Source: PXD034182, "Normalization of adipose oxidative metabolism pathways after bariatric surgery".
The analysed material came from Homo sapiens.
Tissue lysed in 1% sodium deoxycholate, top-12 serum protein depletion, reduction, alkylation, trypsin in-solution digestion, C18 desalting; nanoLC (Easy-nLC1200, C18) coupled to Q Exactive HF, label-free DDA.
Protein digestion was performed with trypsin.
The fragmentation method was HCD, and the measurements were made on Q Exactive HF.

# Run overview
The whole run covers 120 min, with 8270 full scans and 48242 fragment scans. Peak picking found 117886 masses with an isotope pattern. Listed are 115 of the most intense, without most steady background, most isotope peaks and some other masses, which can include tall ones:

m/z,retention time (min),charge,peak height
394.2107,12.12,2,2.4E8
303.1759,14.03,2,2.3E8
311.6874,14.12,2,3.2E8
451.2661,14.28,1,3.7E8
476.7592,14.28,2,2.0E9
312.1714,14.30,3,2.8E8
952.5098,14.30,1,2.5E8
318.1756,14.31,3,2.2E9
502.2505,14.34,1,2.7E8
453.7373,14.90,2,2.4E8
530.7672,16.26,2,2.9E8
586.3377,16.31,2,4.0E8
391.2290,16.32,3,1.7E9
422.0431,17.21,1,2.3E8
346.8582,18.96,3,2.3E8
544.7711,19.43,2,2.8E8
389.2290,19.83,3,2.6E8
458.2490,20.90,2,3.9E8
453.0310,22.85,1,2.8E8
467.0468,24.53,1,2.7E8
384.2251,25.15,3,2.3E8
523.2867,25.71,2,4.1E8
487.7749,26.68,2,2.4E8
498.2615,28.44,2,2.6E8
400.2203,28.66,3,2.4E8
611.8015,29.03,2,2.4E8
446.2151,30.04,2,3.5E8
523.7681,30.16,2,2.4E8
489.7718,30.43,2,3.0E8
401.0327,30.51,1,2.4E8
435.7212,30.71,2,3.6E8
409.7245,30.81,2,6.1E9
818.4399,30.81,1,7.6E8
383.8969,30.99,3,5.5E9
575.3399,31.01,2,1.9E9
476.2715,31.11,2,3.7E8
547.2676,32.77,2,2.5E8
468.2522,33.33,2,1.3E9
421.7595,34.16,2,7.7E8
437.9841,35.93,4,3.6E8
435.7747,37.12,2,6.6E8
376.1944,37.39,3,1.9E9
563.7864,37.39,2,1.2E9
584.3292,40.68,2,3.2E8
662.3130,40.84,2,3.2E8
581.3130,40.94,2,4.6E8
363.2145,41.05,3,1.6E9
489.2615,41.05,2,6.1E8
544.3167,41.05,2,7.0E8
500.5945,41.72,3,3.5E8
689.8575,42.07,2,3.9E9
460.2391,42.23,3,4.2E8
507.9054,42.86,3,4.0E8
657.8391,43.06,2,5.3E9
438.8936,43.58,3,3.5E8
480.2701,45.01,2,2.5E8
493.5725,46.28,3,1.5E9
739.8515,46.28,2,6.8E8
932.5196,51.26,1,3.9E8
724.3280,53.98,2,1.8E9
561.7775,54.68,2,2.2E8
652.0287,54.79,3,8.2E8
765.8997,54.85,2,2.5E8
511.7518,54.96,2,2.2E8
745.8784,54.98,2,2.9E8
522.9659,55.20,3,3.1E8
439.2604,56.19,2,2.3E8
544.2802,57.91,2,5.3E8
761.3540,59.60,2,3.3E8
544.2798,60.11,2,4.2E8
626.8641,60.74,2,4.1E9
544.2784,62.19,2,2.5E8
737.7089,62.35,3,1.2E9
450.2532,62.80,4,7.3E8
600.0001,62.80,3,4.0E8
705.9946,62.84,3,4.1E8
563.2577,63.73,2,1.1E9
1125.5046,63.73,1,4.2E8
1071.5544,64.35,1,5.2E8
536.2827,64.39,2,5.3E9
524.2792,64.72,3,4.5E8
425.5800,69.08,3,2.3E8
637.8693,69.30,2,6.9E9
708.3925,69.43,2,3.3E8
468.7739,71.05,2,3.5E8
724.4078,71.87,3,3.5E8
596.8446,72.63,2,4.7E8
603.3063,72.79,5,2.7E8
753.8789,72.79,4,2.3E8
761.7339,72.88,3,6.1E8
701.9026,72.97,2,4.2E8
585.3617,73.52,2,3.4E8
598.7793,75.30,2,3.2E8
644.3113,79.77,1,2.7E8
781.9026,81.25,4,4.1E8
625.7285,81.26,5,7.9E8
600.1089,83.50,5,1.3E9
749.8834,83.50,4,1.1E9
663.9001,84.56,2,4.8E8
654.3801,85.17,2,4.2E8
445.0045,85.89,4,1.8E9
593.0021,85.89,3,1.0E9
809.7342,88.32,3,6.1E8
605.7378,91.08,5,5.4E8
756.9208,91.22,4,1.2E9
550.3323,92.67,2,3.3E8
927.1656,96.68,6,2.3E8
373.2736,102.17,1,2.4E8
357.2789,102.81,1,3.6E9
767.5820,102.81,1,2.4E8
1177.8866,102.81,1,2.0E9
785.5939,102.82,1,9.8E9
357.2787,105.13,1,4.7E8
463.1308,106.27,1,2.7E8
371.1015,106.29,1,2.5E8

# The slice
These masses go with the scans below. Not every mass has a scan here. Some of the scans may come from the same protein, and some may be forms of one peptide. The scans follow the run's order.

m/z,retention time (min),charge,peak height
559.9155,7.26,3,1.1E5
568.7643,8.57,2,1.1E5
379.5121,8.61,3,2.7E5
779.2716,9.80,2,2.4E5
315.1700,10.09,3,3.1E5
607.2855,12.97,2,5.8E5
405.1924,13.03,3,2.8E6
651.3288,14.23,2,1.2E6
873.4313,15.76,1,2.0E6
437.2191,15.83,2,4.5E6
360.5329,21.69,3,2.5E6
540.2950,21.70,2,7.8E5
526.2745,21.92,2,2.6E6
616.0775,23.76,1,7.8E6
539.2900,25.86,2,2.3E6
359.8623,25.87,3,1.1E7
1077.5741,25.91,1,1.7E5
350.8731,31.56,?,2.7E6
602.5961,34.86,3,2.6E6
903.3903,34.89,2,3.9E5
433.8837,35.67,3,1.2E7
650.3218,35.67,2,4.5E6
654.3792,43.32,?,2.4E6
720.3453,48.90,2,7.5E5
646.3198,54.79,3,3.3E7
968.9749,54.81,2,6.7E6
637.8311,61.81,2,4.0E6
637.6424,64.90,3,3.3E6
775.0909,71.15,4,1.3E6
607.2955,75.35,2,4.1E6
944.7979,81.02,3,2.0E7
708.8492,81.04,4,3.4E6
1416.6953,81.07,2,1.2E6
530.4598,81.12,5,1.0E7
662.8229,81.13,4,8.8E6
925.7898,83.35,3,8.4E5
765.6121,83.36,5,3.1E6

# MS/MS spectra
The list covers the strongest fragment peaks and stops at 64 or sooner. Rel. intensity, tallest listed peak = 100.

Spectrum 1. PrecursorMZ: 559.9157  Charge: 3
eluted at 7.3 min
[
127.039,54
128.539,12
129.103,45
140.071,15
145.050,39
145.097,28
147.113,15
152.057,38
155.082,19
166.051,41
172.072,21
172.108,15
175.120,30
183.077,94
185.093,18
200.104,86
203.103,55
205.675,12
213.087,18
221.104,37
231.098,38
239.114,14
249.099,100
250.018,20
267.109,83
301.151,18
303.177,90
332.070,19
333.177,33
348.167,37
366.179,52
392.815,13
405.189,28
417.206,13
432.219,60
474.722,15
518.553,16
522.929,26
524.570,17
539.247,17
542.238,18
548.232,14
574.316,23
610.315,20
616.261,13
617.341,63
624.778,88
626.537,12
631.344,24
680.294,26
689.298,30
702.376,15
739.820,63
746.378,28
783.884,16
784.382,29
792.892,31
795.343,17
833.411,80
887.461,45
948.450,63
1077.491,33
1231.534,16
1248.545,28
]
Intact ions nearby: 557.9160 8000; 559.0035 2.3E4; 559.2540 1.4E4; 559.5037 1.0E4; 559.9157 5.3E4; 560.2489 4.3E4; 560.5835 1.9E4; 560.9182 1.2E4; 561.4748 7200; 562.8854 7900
Leading candidate: AQTEGNEDSEGKEQR (firm, 99%)
Peak annotations:
y1	175.120
y2	303.177
y3	432.219
y5	617.341
y6	746.378
y7	833.411
y7^2	417.206
y8	948.450
y8^2	474.722
y9	1077.491
y9^2	539.247
y11	1248.545
y11^2	624.778
y12^2	689.298
y13^2	739.820
b2	200.104
b3	301.151
y11-NH3	1231.534
y11-NH3^2	616.261
y12-H2O^2	680.294
y14-NH3^2	795.343
b2-NH3	183.077
a2	172.108
GN internal	172.072
TE-CO internal	203.103
TE-H2O internal	213.087
TE internal	231.098

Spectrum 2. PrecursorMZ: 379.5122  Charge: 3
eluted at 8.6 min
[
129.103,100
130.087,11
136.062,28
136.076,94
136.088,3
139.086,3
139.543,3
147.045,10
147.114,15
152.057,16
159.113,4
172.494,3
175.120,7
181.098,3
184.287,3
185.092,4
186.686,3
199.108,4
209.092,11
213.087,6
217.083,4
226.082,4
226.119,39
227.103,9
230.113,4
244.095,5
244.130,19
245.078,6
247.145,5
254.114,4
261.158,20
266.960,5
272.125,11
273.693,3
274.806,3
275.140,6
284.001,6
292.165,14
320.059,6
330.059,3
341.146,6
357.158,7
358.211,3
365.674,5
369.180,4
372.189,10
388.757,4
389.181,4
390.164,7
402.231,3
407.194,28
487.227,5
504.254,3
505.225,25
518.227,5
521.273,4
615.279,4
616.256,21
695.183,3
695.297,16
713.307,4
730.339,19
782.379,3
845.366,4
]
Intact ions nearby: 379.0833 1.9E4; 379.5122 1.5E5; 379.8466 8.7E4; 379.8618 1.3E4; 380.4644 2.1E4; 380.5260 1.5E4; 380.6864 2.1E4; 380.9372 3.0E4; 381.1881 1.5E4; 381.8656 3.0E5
Leading candidate: YKDPQDENK (firm, 99%)
Peak annotations:
y1	147.114
y2	261.158
y4	505.225
y6	730.339
y6^2	365.674
y7	845.366
y8^2	487.227
b2	292.165
b3	407.194
b4	504.254
y1-H2O	129.103
y1-NH3	130.087
y2-NH3	244.130
y3-H2O	372.189
y5-NH3	616.256
y6-NH3	713.307
y6-NH3^2	357.158
b2-NH3	275.140
b3-H2O	389.181
b3-NH3	390.164
b5-NH3	615.279
DP-CO internal	185.092
DP internal	213.087
DE-CO internal	217.083
PQ internal	226.119
QD internal	244.095
DE internal	245.078
DPQ internal	341.146
imm(Y)	136.076

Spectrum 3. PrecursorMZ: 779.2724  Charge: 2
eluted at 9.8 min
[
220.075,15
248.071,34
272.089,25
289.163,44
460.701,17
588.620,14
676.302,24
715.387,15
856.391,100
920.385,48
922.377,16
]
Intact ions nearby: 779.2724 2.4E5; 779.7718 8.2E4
Leading candidate: SC(cam)DC(cam)DPM(ox)GSQDGGR (good, 90%)
Peak annotations:
y3	289.163
y7	676.302
y9	920.385
y9^2	460.701
b2	248.071
y9-CH4SO	856.391
a2	220.075

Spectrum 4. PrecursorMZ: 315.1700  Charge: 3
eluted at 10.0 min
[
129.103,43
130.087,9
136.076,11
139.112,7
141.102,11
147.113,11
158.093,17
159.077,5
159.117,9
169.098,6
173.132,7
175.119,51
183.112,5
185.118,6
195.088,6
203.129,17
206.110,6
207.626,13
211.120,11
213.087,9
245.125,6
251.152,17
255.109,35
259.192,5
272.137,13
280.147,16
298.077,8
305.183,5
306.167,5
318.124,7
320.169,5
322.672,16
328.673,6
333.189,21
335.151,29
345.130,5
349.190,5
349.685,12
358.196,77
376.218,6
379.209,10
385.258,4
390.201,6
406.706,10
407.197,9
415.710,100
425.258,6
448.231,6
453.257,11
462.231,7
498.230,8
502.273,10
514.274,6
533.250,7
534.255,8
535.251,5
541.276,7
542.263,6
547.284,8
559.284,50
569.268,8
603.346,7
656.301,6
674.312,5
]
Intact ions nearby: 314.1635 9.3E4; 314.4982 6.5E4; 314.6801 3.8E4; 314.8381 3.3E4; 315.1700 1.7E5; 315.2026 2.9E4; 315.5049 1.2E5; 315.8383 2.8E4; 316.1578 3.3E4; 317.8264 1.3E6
Leading candidate: IDRPEASR (firm, 99%)
Peak annotations:
y1	175.119
y3	333.189
y4	462.231
y5	559.284
y5^2	280.147
y6^2	358.196
y7^2	415.710
y1-NH3	158.093
y2-NH3	245.125
y5-H2O	541.276
y5-NH3	542.263
y6-H2O^2	349.190
y6-NH3^2	349.685
y7-H2O^2	406.706
y7-NH3^2	407.197
AS internal	159.077
DR internal	272.137
DRPE internal	498.230

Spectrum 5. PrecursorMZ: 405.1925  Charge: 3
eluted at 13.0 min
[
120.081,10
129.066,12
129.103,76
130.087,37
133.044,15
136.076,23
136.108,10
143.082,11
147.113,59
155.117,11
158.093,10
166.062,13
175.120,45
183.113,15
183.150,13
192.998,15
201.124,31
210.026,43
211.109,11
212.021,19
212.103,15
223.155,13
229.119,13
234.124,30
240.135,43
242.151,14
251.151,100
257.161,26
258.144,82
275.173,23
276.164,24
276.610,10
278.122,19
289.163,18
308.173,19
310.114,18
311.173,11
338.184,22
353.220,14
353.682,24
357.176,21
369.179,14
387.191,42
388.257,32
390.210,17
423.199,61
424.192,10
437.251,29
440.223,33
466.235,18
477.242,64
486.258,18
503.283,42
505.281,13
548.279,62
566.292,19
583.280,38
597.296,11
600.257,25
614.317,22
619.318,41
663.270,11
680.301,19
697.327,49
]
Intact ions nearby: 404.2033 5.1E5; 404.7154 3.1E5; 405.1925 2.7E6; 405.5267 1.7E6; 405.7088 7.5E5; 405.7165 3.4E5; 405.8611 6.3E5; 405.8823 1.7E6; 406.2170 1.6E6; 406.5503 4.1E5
Leading candidate: LHGDC(cam)QDLQK (firm, 99%)
Peak annotations:
y1	147.113
y2	275.173
y3	388.257
y4	503.283
b2	251.151
b3	308.173
b4	423.199
b4^2	212.103
y1-H2O	129.103
y1-NH3	130.087
y2-H2O	257.161
y2-NH3	258.144
y4-NH3	486.258
y5-NH3	614.317
a2	223.155
HGD internal	310.114
QDL internal	357.176
imm(C(cam))	133.044

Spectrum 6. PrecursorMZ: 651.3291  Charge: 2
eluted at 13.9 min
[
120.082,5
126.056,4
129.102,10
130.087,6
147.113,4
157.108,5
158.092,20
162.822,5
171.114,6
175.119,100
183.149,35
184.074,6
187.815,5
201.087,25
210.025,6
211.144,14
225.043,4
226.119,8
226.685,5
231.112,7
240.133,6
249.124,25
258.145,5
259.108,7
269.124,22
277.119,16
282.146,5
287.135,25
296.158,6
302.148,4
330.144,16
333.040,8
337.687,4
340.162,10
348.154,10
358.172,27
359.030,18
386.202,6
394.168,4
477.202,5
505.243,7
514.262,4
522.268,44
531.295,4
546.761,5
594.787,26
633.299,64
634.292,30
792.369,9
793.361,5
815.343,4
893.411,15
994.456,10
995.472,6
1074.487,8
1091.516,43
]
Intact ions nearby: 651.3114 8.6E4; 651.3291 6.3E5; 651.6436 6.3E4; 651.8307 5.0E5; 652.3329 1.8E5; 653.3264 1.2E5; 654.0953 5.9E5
Leading candidate: LPPTTTC(cam)QQQK (firm, 99%)
Peak annotations:
y1	147.113
y6	792.369
y7	893.411
y8	994.456
y9	1091.516
y10^2	594.787
b2	211.144
y1-H2O	129.102
y1-NH3	130.087
y2-NH3	258.145
y3-NH3	386.202
y4-NH3	514.262
y9-NH3	1074.487
a2	183.149
PPT internal	296.158

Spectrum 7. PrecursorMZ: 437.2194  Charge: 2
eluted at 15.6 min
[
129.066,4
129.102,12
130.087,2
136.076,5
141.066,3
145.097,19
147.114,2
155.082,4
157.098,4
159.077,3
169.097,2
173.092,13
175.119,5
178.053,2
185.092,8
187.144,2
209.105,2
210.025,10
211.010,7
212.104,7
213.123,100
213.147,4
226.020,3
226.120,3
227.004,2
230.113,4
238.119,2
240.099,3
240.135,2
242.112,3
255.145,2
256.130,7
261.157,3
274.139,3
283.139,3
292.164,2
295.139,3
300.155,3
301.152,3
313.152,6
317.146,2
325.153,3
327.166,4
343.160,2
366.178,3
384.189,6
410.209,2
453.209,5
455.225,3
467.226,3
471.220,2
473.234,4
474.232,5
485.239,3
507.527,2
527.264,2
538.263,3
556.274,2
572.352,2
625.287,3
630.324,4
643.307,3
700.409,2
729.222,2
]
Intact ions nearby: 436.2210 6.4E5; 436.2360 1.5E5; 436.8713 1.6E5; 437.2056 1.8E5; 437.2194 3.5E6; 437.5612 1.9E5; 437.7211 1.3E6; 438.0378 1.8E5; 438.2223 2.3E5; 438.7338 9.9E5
Leading candidate: TATAGTASPP (good, 90%)
Peak annotations:
y2	213.123
y3	300.155
b2	173.092
b3	274.139
b2-H2O	155.082
b3-H2O	256.130
b4-H2O	327.166
b5-H2O	384.189
b6-H2O	485.239
b7-H2O	556.274
b8-H2O	643.307
a2	145.097
AG internal	129.066
GT-H2O internal	141.066
SP-CO internal	157.098
GT internal	159.077
SP internal	185.092
TAG-H2O internal	212.104
TAG internal	230.113
ATAG internal	301.152
GTAS internal	317.146

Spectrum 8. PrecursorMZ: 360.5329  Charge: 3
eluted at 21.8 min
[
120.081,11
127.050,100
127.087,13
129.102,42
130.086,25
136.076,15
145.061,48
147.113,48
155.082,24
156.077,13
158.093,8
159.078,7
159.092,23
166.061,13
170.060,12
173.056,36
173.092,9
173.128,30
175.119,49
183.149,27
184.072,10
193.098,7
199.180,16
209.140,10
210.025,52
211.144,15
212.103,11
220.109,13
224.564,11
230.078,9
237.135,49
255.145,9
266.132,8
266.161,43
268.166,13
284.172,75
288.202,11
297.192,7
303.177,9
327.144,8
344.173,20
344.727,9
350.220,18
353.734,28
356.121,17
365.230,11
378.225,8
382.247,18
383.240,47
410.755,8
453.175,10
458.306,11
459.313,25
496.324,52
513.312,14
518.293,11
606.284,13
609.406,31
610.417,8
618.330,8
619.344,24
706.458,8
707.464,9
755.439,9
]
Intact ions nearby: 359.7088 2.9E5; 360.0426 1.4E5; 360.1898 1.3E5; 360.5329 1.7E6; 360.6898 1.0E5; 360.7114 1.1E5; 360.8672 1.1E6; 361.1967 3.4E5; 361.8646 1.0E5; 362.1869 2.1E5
Leading candidate: GDSGGPLIVHK (firm, 99%)
Peak annotations:
y1	147.113
y2	284.172
y3	383.240
y4	496.324
y5	609.406
y6	706.458
y6^2	353.734
y7^2	382.247
y8^2	410.755
b2	173.056
y1-H2O	129.102
y1-NH3	130.086
y2-H2O	266.161
y3-H2O	365.230
b5-H2O	356.121
b6-H2O	453.175
a2	145.061
GGP internal	212.103
GPL internal	268.166
IVH internal	350.220

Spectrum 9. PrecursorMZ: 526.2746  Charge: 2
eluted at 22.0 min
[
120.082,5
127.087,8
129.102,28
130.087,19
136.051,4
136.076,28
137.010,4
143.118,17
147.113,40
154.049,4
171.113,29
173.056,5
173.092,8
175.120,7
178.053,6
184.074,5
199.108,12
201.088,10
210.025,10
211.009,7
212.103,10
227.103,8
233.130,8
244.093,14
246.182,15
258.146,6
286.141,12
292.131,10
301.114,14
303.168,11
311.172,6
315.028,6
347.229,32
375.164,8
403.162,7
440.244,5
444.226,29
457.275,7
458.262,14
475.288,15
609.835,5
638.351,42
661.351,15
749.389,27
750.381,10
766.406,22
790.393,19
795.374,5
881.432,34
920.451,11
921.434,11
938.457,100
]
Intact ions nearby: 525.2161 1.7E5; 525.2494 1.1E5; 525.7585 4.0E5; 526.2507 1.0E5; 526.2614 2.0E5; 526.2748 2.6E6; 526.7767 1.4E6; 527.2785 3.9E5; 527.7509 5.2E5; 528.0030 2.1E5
Leading candidate: LGDQYQTVK (firm, 99%)
Peak annotations:
y1	147.113
y2	246.182
y3	347.229
y4	475.288
y5	638.351
y6	766.406
y7	881.432
y8	938.457
b2	171.113
b3	286.141
y1-H2O	129.102
y1-NH3	130.087
y4-H2O	457.275
y4-NH3	458.262
y6-NH3	749.389
y8-H2O	920.451
y8-NH3	921.434
a2	143.118
a3	258.146
GD internal	173.056
DQ internal	244.093
QY internal	292.131
GDQ internal	301.114
imm(Y)	136.076

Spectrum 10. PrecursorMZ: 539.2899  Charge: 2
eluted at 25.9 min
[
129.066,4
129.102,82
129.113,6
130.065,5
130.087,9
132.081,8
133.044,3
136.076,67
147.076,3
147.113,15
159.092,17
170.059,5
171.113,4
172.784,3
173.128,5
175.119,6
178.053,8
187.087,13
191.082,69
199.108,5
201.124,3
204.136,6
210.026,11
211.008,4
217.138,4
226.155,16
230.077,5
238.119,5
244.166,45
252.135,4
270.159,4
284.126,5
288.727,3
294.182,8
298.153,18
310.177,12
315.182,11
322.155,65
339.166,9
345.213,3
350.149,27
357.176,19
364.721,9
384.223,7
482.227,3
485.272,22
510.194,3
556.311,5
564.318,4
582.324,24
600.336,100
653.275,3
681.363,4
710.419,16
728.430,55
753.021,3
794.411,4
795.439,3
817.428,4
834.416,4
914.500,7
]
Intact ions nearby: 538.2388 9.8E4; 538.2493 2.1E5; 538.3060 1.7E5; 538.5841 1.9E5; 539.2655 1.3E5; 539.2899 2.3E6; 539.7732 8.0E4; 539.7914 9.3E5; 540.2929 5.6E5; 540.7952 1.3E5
Leading candidate: YWKPTGTPK (firm, 99%)
Peak annotations:
y1	147.113
y2	244.166
y3	345.213
y6	600.336
y7	728.430
y7^2	364.721
b2	350.149
b7	834.416
y1-H2O	129.102
y1-NH3	130.087
y2-H2O	226.155
y4-H2O	384.223
y5-H2O	485.272
y6-H2O	582.324
y7-H2O	710.419
a2	322.155
PT-CO internal	171.113
PT internal	199.108
WK internal	315.182
PTGT internal	357.176
imm(Y)	136.076
imm(W)	159.092

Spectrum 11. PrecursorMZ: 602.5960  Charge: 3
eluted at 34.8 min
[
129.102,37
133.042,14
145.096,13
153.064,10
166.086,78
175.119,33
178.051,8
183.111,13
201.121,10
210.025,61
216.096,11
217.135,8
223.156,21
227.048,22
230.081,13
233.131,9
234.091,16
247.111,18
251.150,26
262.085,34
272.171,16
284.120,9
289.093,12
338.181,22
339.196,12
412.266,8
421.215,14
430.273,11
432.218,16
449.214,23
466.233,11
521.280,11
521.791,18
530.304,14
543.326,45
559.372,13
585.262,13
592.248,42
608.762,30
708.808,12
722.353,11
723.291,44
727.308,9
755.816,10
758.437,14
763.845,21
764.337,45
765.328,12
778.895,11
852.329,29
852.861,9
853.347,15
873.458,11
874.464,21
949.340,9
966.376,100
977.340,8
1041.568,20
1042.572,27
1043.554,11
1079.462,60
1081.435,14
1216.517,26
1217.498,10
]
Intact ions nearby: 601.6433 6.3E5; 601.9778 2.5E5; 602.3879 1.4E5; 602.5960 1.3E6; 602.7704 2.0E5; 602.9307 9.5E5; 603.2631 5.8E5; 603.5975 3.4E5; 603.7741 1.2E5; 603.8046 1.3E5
Leading candidate: TC(cam)QSLHINEMC(cam)QER (firm, 99%)
Peak annotations:
y1	175.119
y3	432.218
y4	592.248
y5	723.291
y6	852.329
y7	966.376
y8	1079.462
y9	1216.517
y9^2	608.762
y13^2	852.861
b2	262.085
b6	727.308
y7-NH3	949.340
y12-H2O^2	763.845
y12-NH3^2	764.337
a2	234.091
SLH internal	338.181
imm(C(cam))	133.042

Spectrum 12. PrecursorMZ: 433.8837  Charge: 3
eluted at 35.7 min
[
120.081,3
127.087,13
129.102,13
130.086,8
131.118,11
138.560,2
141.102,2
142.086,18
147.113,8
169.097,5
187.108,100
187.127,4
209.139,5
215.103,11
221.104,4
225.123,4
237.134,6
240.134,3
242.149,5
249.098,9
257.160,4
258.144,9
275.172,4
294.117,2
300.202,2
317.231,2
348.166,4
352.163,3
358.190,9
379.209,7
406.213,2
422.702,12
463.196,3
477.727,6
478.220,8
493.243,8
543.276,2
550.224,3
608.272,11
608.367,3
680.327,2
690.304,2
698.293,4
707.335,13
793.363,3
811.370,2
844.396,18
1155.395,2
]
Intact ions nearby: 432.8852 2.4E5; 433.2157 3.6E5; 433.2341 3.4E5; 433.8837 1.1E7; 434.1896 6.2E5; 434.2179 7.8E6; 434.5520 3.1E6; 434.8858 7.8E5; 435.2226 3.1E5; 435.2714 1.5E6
Leading candidate: DVLQHVDSMQK (firm, 99%)
Peak annotations:
y1	147.113
y2	275.172
y3	406.213
y4	493.243
y5	608.272
y6	707.335
y7	844.396
y7^2	422.702
y9^2	543.276
b2	215.103
y1-H2O	129.102
y1-NH3	130.086
y2-H2O	257.160
y2-NH3	258.144
y6-NH3	690.304
y8-H2O^2	477.727
y8-NH3^2	478.220
a2	187.108
HV-CO internal	209.139
HV internal	237.134
LQ internal	242.149
HVD internal	352.163
LQH internal	379.209

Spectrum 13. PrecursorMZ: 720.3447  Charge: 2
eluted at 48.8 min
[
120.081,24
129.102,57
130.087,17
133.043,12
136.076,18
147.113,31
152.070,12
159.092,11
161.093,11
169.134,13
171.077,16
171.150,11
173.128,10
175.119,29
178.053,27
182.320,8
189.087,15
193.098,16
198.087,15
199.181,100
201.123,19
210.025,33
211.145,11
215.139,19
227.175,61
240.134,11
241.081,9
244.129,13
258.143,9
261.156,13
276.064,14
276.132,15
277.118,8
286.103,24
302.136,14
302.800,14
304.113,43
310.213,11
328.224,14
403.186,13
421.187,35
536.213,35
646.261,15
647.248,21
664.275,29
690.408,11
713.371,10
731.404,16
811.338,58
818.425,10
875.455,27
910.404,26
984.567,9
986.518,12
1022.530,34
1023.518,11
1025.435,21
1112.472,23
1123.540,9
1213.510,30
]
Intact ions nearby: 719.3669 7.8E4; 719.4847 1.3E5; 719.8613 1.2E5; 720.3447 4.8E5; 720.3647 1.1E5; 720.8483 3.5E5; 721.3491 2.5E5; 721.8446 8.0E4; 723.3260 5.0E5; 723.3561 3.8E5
Leading candidate: ILTSDVFQDC(cam)NK (firm, 99%)
Peak annotations:
y1	147.113
y2	261.156
y3	421.187
y4	536.213
y5	664.275
y6	811.338
y7	910.404
y8	1025.435
y9	1112.472
y10	1213.510
b2	227.175
b3	328.224
y1-H2O	129.102
y1-NH3	130.087
y2-NH3	244.129
y5-H2O	646.261
y5-NH3	647.248
b3-H2O	310.213
a2	199.181
TS-CO internal	161.093
TS-H2O internal	171.077
TS internal	189.087
LT internal	215.139
DC(cam) internal	276.064
FQ internal	276.132
TSD-H2O internal	286.103
SDV internal	302.136
TSD internal	304.113
TSDV internal	403.186
imm(F)	120.081
imm(C(cam))	133.043

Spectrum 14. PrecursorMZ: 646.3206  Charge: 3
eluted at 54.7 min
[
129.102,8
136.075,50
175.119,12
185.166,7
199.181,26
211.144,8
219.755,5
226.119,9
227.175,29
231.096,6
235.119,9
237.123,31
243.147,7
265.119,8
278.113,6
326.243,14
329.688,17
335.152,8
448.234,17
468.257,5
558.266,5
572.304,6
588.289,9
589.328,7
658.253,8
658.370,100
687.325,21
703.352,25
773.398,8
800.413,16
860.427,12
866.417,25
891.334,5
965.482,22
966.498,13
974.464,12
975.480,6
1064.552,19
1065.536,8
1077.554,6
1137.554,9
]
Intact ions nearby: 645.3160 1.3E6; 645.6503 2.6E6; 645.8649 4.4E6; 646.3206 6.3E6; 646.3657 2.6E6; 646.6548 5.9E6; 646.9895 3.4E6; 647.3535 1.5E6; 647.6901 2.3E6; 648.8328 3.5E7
Leading candidate: NKTEVDIYNSDPLIC(cam)R (firm, 99%)
Peak annotations:
y1	175.119
y2	335.152
y3	448.234
y5	658.370
y5^2	329.688
y6	773.398
y7	860.427
y8	974.464
y9	1137.554
b2	243.147
b4^2	237.123
b5	572.304
b6	687.325
b7	800.413
b2-NH3	226.119
LI-CO internal	199.181
PL internal	211.144
LI internal	227.175
TE internal	231.096
YN internal	278.113
imm(Y)	136.075

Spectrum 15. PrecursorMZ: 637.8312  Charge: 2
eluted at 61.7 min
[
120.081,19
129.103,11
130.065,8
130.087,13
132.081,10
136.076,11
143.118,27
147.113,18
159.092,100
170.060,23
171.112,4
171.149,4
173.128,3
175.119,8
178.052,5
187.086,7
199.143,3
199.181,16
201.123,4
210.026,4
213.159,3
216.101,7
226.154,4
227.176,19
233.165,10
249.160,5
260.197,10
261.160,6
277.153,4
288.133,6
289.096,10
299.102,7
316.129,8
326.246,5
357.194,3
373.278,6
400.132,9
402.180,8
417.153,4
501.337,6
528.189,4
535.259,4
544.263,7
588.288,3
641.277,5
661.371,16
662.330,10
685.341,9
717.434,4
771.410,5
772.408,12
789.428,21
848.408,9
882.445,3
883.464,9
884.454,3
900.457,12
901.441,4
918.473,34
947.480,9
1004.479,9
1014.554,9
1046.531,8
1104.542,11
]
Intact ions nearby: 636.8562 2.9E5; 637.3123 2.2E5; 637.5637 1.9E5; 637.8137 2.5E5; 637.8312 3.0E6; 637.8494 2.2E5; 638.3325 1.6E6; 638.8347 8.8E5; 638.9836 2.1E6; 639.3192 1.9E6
Leading candidate: GLWEQC(cam)QLLK (firm, 99%)
Peak annotations:
y1	147.113
y2	260.197
y3	373.278
y4	501.337
y5	661.371
y6	789.428
y7	918.473
y8	1104.542
b2	171.112
b3	357.194
y1-H2O	129.103
y1-NH3	130.087
y6-NH3	772.408
y7-H2O	900.457
y7-NH3	901.441
y8-NH3^2	544.263
a2	143.118
LL-CO internal	199.181
LL internal	227.176
WE-CO internal	288.133
QC(cam) internal	289.096
WE internal	316.129
C(cam)QL internal	402.180
QC(cam)Q internal	417.153
imm(W)	159.092

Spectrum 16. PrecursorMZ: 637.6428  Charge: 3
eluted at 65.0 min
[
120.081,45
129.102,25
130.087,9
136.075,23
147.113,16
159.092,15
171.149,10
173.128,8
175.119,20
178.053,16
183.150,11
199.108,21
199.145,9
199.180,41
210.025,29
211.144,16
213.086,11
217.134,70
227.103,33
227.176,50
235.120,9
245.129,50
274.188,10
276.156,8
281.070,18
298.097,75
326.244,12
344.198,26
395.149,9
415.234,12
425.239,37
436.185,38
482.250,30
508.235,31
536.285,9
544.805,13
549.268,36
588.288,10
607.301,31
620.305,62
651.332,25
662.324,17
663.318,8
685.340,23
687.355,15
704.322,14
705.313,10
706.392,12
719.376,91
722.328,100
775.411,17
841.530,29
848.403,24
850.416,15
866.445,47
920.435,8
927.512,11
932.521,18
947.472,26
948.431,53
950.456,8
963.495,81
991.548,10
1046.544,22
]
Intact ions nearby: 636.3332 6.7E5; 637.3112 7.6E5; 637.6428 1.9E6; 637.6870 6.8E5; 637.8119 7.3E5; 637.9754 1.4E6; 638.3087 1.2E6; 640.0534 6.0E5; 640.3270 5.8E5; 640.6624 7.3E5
Leading candidate: C(cam)HPLVDPEPFVALC(cam)EK (firm, 99%)
Peak annotations:
y1	147.113
y2	276.156
y3	436.185
y4	549.268
y5	620.305
y6	719.376
y7	866.445
y8	963.495
y8^2	482.250
b2	298.097
b3	395.149
b4	508.235
b5	607.301
b6	722.328
b8	948.431
y1-H2O	129.102
y1-NH3	130.087
b6-H2O	704.322
PL-CO internal	183.150
PE-CO internal	199.108
PL internal	211.144
DP internal	213.086
PF-CO internal	217.134
PE internal	227.103
HP internal	235.120
PF internal	245.129
PFV internal	344.198
PFVA internal	415.234
PLVD internal	425.239
PLVDPE internal	651.332
imm(F)	120.081

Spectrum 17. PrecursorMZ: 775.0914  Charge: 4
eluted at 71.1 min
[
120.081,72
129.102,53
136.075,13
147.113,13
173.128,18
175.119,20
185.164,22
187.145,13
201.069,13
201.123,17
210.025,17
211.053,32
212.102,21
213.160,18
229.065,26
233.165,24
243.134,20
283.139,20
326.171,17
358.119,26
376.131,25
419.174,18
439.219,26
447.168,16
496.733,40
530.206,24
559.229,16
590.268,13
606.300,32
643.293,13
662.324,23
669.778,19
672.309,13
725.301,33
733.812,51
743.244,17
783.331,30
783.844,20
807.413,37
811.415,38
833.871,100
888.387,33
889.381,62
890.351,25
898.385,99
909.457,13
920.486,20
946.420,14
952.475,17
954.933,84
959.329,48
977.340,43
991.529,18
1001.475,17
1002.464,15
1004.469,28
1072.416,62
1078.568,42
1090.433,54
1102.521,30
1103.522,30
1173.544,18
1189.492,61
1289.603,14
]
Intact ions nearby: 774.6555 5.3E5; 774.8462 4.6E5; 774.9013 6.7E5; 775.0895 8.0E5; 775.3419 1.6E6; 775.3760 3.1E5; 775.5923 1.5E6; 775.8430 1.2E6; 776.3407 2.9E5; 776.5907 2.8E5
Leading candidate: DC(cam)QDHSFSIVIETVQC(cam)ADDRDAVC(cam)TR (firm, 99%)
Peak annotations:
y1	175.119
y5	606.300
y7^2	439.219
y8^2	496.733
y11^2	669.778
y12^2	733.812
y13^2	783.331
y14^2	833.871
y15^2	898.385
y16^2	954.933
y17^2	1004.469
b6	743.244
b8	977.340
b9	1090.433
b10	1189.492
y3-NH3	419.174
y12-NH3^2	725.301
y15-H2O^2	889.381
y16-NH3^2	946.420
b8-H2O	959.329
b9-H2O	1072.416
a3	376.131
SI-CO internal	173.128
IV-CO internal	185.164
SI internal	201.123
IV internal	213.160
IE internal	243.134
imm(F)	120.081

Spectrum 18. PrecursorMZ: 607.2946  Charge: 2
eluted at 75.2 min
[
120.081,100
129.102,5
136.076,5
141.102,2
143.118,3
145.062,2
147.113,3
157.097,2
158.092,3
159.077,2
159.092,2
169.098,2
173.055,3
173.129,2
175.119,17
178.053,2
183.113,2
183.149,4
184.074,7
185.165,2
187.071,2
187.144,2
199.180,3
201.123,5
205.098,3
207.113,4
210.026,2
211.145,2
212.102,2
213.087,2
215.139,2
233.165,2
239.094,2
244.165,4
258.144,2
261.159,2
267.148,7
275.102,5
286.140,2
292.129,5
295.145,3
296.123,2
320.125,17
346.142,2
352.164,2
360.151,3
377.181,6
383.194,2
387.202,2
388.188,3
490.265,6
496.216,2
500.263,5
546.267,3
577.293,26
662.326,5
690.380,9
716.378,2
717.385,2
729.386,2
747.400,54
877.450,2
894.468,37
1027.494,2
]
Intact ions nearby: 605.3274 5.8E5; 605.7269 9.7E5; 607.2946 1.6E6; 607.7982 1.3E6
Leading candidate: DGFFGLSISDR (firm, 99%)
Peak annotations:
y1	175.119
y3	377.181
y4	490.265
y5	577.293
y6	690.380
y7	747.400
y8	894.468
b2	173.055
b3	320.125
y1-NH3	158.092
y3-NH3	360.151
y7-H2O	729.386
y8-NH3	877.450
a2	145.062
a3	292.129
LS-CO internal	173.129
LS-H2O internal	183.113
LS internal	201.123
GF internal	205.098
GLS internal	258.144
FF-CO internal	267.148
FF internal	295.145
GFF internal	352.164
imm(F)	120.081

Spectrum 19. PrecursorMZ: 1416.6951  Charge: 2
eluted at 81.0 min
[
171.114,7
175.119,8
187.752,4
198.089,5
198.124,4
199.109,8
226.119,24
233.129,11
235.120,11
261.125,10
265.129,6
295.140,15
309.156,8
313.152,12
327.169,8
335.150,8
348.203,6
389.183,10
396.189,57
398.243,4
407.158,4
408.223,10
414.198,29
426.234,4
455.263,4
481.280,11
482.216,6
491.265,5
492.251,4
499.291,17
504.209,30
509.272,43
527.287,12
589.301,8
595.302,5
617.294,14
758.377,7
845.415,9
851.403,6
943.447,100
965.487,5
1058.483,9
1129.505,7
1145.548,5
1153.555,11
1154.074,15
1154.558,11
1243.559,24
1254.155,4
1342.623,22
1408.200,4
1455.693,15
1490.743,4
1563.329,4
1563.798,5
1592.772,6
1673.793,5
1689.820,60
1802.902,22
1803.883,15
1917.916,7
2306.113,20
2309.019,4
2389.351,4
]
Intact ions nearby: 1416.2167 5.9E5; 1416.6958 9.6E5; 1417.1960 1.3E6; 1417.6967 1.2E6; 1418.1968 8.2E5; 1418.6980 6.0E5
Leading candidate: TPQSIPYQDLPHLVNADGQYLFC(cam)R (firm, 99%)
Peak annotations:
y1	175.119
y2	335.150
y3	482.216
y4	595.302
y5	758.377
y7	943.447
y8	1058.483
y9	1129.505
y10	1243.559
y11	1342.623
y12	1455.693
y13	1592.772
y14	1689.820
y14^2	845.415
y15	1802.902
y16	1917.916
y19	2306.113
y19^2	1153.555
b2	199.109
b3	327.169
b4	414.198
b5	527.287
b13	1490.743
b3-H2O	309.156
b4-H2O	396.189
b5-H2O	509.272
b18-NH3^2	965.487
a2	171.114
a5	499.291
parent-NH3^2	1408.200
PQ-CO internal	198.124
PQ internal	226.119
PY-CO internal	233.129
PH internal	235.120
PY internal	261.125
PQS-H2O internal	295.140
PQS internal	313.152
LPH internal	348.203
PYQ internal	389.183
LVNA internal	398.243
YQD internal	407.158
PQSI internal	426.234
PYQD internal	504.209
PYQDL internal	617.294

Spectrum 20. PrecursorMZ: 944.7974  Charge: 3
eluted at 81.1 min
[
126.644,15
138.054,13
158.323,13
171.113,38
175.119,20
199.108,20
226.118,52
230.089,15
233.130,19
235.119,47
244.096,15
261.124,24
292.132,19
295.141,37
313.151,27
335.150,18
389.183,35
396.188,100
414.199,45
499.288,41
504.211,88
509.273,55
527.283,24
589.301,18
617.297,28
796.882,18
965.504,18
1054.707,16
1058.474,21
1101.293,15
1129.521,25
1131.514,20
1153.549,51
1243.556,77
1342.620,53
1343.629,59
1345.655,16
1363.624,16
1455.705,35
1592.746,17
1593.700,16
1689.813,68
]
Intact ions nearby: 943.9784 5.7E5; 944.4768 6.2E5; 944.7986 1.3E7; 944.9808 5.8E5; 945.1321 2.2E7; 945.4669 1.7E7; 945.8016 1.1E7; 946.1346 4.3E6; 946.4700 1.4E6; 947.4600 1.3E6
Same neutral mass as scan 19, at another charge and at about the same time. Recurring here: that scan's y2, y8, y9, y10, y11, y12, y14 and y19^2.
Leading candidate: TPQSIPYQDLPHLVNADGQYLFC(cam)R (firm, 99%)
Peak annotations:
y1	175.119
y2	335.150
y8	1058.474
y9	1129.521
y10	1243.556
y11	1342.620
y12	1455.705
y13^2	796.882
y14	1689.813
y19^2	1153.549
b2	199.108
b4	414.199
b5	527.283
b4-H2O	396.188
b5-H2O	509.273
a2	171.113
a5	499.288
PQ internal	226.118
PY-CO internal	233.130
PH internal	235.119
PY internal	261.124
YQ internal	292.132
PQS-H2O internal	295.141
PQS internal	313.151
PYQ internal	389.183
PYQD internal	504.211
PYQDL internal	617.297
y11 13C	1343.629

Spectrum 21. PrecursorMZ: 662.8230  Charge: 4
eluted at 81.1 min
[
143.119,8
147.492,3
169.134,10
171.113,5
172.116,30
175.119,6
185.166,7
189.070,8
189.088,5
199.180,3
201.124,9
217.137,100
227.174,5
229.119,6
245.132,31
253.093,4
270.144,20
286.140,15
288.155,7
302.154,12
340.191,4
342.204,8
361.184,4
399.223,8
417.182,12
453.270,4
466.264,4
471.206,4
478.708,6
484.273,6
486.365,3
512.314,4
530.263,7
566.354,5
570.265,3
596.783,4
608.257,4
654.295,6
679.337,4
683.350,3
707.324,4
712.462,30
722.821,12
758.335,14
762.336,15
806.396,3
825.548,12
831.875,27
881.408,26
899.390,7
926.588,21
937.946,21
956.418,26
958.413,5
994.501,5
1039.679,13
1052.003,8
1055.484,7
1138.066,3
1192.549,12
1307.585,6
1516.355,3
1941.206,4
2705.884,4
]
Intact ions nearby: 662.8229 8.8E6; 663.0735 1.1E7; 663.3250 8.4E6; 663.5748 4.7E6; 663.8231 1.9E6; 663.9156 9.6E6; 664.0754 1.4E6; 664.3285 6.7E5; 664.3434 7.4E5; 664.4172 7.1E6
Leading candidate: MLMGLDLLVFAHDHVGHGQSEGER (firm, 99%)
Peak annotations:
y1	175.119
y3	361.184
y7	762.336
y8	899.390
y9	956.418
y9^2	478.708
y10	1055.484
y11	1192.549
y11^2	596.783
y12	1307.585
y12^2	654.295
y13^2	722.821
y14^2	758.335
y15^2	831.875
y16^2	881.408
y17^2	937.946
y18^2	994.501
y19^2	1052.003
b2	245.132
a2	217.137
GL-CO internal	143.119
GL internal	171.113
MG internal	189.070
LL-CO internal	199.180
LD-CO internal	201.124
LL internal	227.174
LD internal	229.119
HD internal	253.093
GLD internal	286.140
LMG internal	302.154
LDL internal	342.204
GLDL internal	399.223
MGLD internal	417.182

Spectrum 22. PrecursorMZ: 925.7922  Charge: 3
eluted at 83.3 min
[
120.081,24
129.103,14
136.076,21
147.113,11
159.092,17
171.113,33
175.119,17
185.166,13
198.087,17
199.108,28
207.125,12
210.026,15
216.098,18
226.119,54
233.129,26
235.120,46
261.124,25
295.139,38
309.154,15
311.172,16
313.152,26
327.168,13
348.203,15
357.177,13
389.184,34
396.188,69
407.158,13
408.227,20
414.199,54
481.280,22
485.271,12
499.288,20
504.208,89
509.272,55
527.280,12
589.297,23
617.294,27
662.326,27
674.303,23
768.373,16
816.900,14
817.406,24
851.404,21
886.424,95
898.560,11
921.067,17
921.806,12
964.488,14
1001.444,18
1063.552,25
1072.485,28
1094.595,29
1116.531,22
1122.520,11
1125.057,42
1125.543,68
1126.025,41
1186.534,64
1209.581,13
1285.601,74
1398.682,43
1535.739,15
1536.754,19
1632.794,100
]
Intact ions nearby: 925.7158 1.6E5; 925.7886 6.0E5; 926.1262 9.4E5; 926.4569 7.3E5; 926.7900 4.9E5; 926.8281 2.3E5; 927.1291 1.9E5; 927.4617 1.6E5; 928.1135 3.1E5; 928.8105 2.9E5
Compared with scan 20, this peptide measures about 57.02 Da lighter. The peaks in common include that scan's b2, b4, b5 and y1. Moved by the same mass: that scan's y8 to 1001.444, y9 to 1072.485, y10 to 1186.534, y11 to 1285.601, y12 to 1398.682.
Leading candidate: TPQSIPYQDLPHLVNADGQYLFCR (firm, 99%)
Peak annotations:
y1	175.119
y7	886.424
y8	1001.444
y9	1072.485
y10	1186.534
y11	1285.601
y12	1398.682
y13	1535.739
y13^2	768.373
y14	1632.794
y14^2	816.900
y19^2	1125.057
b2	199.108
b3	327.168
b4	414.199
b5	527.280
y19-NH3^2	1116.531
b3-H2O	309.154
b4-H2O	396.188
b5-H2O	509.272
b10-H2O	1125.543
a2	171.113
a5	499.288
QS-H2O internal	198.087
PH-CO internal	207.125
QS internal	216.098
PQ internal	226.119
PY-CO internal	233.129
PH internal	235.120
PY internal	261.124
PQS-H2O internal	295.139
PQS internal	313.152
LPH internal	348.203
QDL internal	357.177
PYQ internal	389.184
YQD internal	407.158
PYQD internal	504.208
PYQDL internal	617.294
imm(F)	120.081
imm(Y)	136.076
y14^2 13C	817.406
y13 13C	1536.754

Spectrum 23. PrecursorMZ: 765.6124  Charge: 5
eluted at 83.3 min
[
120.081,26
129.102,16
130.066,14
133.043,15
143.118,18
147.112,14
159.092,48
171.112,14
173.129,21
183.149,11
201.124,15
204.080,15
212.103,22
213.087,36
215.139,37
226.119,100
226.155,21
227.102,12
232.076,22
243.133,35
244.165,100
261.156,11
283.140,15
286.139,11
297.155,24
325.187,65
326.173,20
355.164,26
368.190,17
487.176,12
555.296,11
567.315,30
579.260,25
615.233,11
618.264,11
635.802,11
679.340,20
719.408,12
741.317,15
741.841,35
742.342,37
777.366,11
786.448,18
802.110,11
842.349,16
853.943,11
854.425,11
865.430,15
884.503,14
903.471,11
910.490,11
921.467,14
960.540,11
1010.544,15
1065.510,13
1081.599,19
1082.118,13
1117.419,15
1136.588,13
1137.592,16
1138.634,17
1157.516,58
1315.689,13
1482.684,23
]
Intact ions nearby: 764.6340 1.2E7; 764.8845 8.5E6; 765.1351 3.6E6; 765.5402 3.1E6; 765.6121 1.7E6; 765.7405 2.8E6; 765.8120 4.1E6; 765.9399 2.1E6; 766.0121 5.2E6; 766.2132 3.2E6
Leading candidate: LEPQVPEQWAELELIVQRPGPVPAHSLC(cam)GHLVPK (good, 90%)
Peak annotations:
y1	147.112
y2	244.165
y9	1010.544
y12	1315.689
y20^2	1081.599
y22^3	802.110
b2	243.133
b5	567.315
b8	921.467
y1-H2O	129.102
y2-H2O	226.155
a2	215.139
PQV internal	325.187
VPE internal	326.173
PQVPEQ internal	679.340
PEQWAE internal	741.317
imm(C(cam))	133.043
imm(W)	159.092

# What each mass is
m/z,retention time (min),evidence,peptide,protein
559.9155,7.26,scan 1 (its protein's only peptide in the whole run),AQTEGNEDSEGKEQR,STARD7 (rests on one peptide)
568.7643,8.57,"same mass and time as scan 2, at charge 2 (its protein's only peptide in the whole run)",YKDPQDENK,DCUN1D1 (or a close relative) (rests on one peptide)
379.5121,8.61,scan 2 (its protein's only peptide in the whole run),YKDPQDENK,DCUN1D1 (or a close relative) (rests on one peptide)
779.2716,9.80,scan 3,SC(cam)DC(cam)DPM(ox)GSQDGGR,LAMB2
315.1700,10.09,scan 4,IDRPEASR,VWF
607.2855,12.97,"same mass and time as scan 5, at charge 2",LHGDC(cam)QDLQK,VWF
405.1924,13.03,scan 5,LHGDC(cam)QDLQK,VWF
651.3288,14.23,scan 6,LPPTTTC(cam)QQQK,CFB
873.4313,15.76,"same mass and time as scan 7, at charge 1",TATAGTASPP,MGLL
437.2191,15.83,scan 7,TATAGTASPP,MGLL
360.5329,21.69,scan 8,GDSGGPLIVHK,CFB
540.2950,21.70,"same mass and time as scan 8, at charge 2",GDSGGPLIVHK,CFB
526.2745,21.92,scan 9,LGDQYQTVK,LAMB2
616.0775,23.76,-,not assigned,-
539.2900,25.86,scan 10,YWKPTGTPK,MGLL
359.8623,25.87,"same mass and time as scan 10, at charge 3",YWKPTGTPK,MGLL
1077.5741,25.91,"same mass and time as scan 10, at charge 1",YWKPTGTPK,MGLL
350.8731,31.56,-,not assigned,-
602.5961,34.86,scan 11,TC(cam)QSLHINEMC(cam)QER,VWF
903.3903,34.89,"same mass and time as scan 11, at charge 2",TC(cam)QSLHINEMC(cam)QER,VWF
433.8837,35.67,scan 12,DVLQHVDSMQK,MGLL
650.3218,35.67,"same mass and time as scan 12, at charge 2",DVLQHVDSMQK,MGLL
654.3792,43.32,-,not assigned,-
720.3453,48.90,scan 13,ILTSDVFQDC(cam)NK,VWF
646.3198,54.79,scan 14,NKTEVDIYNSDPLIC(cam)R,MGLL
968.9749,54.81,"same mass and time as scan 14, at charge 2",NKTEVDIYNSDPLIC(cam)R,MGLL
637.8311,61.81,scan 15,GLWEQC(cam)QLLK,VWF
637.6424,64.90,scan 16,C(cam)HPLVDPEPFVALC(cam)EK,VWF
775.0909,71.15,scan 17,DC(cam)QDHSFSIVIETVQC(cam)ADDRDAVC(cam)TR,VWF
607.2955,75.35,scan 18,DGFFGLSISDR,LAMB2
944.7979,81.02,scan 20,TPQSIPYQDLPHLVNADGQYLFC(cam)R,MGLL
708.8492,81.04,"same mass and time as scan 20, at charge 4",TPQSIPYQDLPHLVNADGQYLFC(cam)R,MGLL
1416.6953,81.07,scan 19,TPQSIPYQDLPHLVNADGQYLFC(cam)R,MGLL
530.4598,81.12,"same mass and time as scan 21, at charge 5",MLMGLDLLVFAHDHVGHGQSEGER,MGLL
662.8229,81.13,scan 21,MLMGLDLLVFAHDHVGHGQSEGER,MGLL
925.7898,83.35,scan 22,TPQSIPYQDLPHLVNADGQYLFCR,MGLL
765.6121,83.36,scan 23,LEPQVPEQWAELELIVQRPGPVPAHSLC(cam)GHLVPK,LAMB2

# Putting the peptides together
- Scans 3, 9, 18 and 23: 4 peptides of Laminin subunit beta-2 (LAMB2, P55268). These scans cover residues 409-422, 454-464, 627-660 and 1706-1714 of its 1798 residues.
- Scans 4, 5, 11, 13, 15, 16 and 17: 7 peptides of von Willebrand factor (VWF, P04275). These scans cover residues 220-229, 237-252, 311-324, 417-442, 555-564, 1062-1073 and 1372-1379 of its 2813 residues.
- Scans 6 and 8: 2 peptides of Complement factor B (CFB, P00751). These scans cover residues 609-619 and 697-707 of its 764 residues.
- Scans 7, 10, 12, 14, 19, 20, 21 and 22: 6 peptides of Monoglyceride lipase (MGLL, Q99685). These scans cover residues 10-42, 64-87, 99-109, 187-202 and 294-303 of its 303 residues.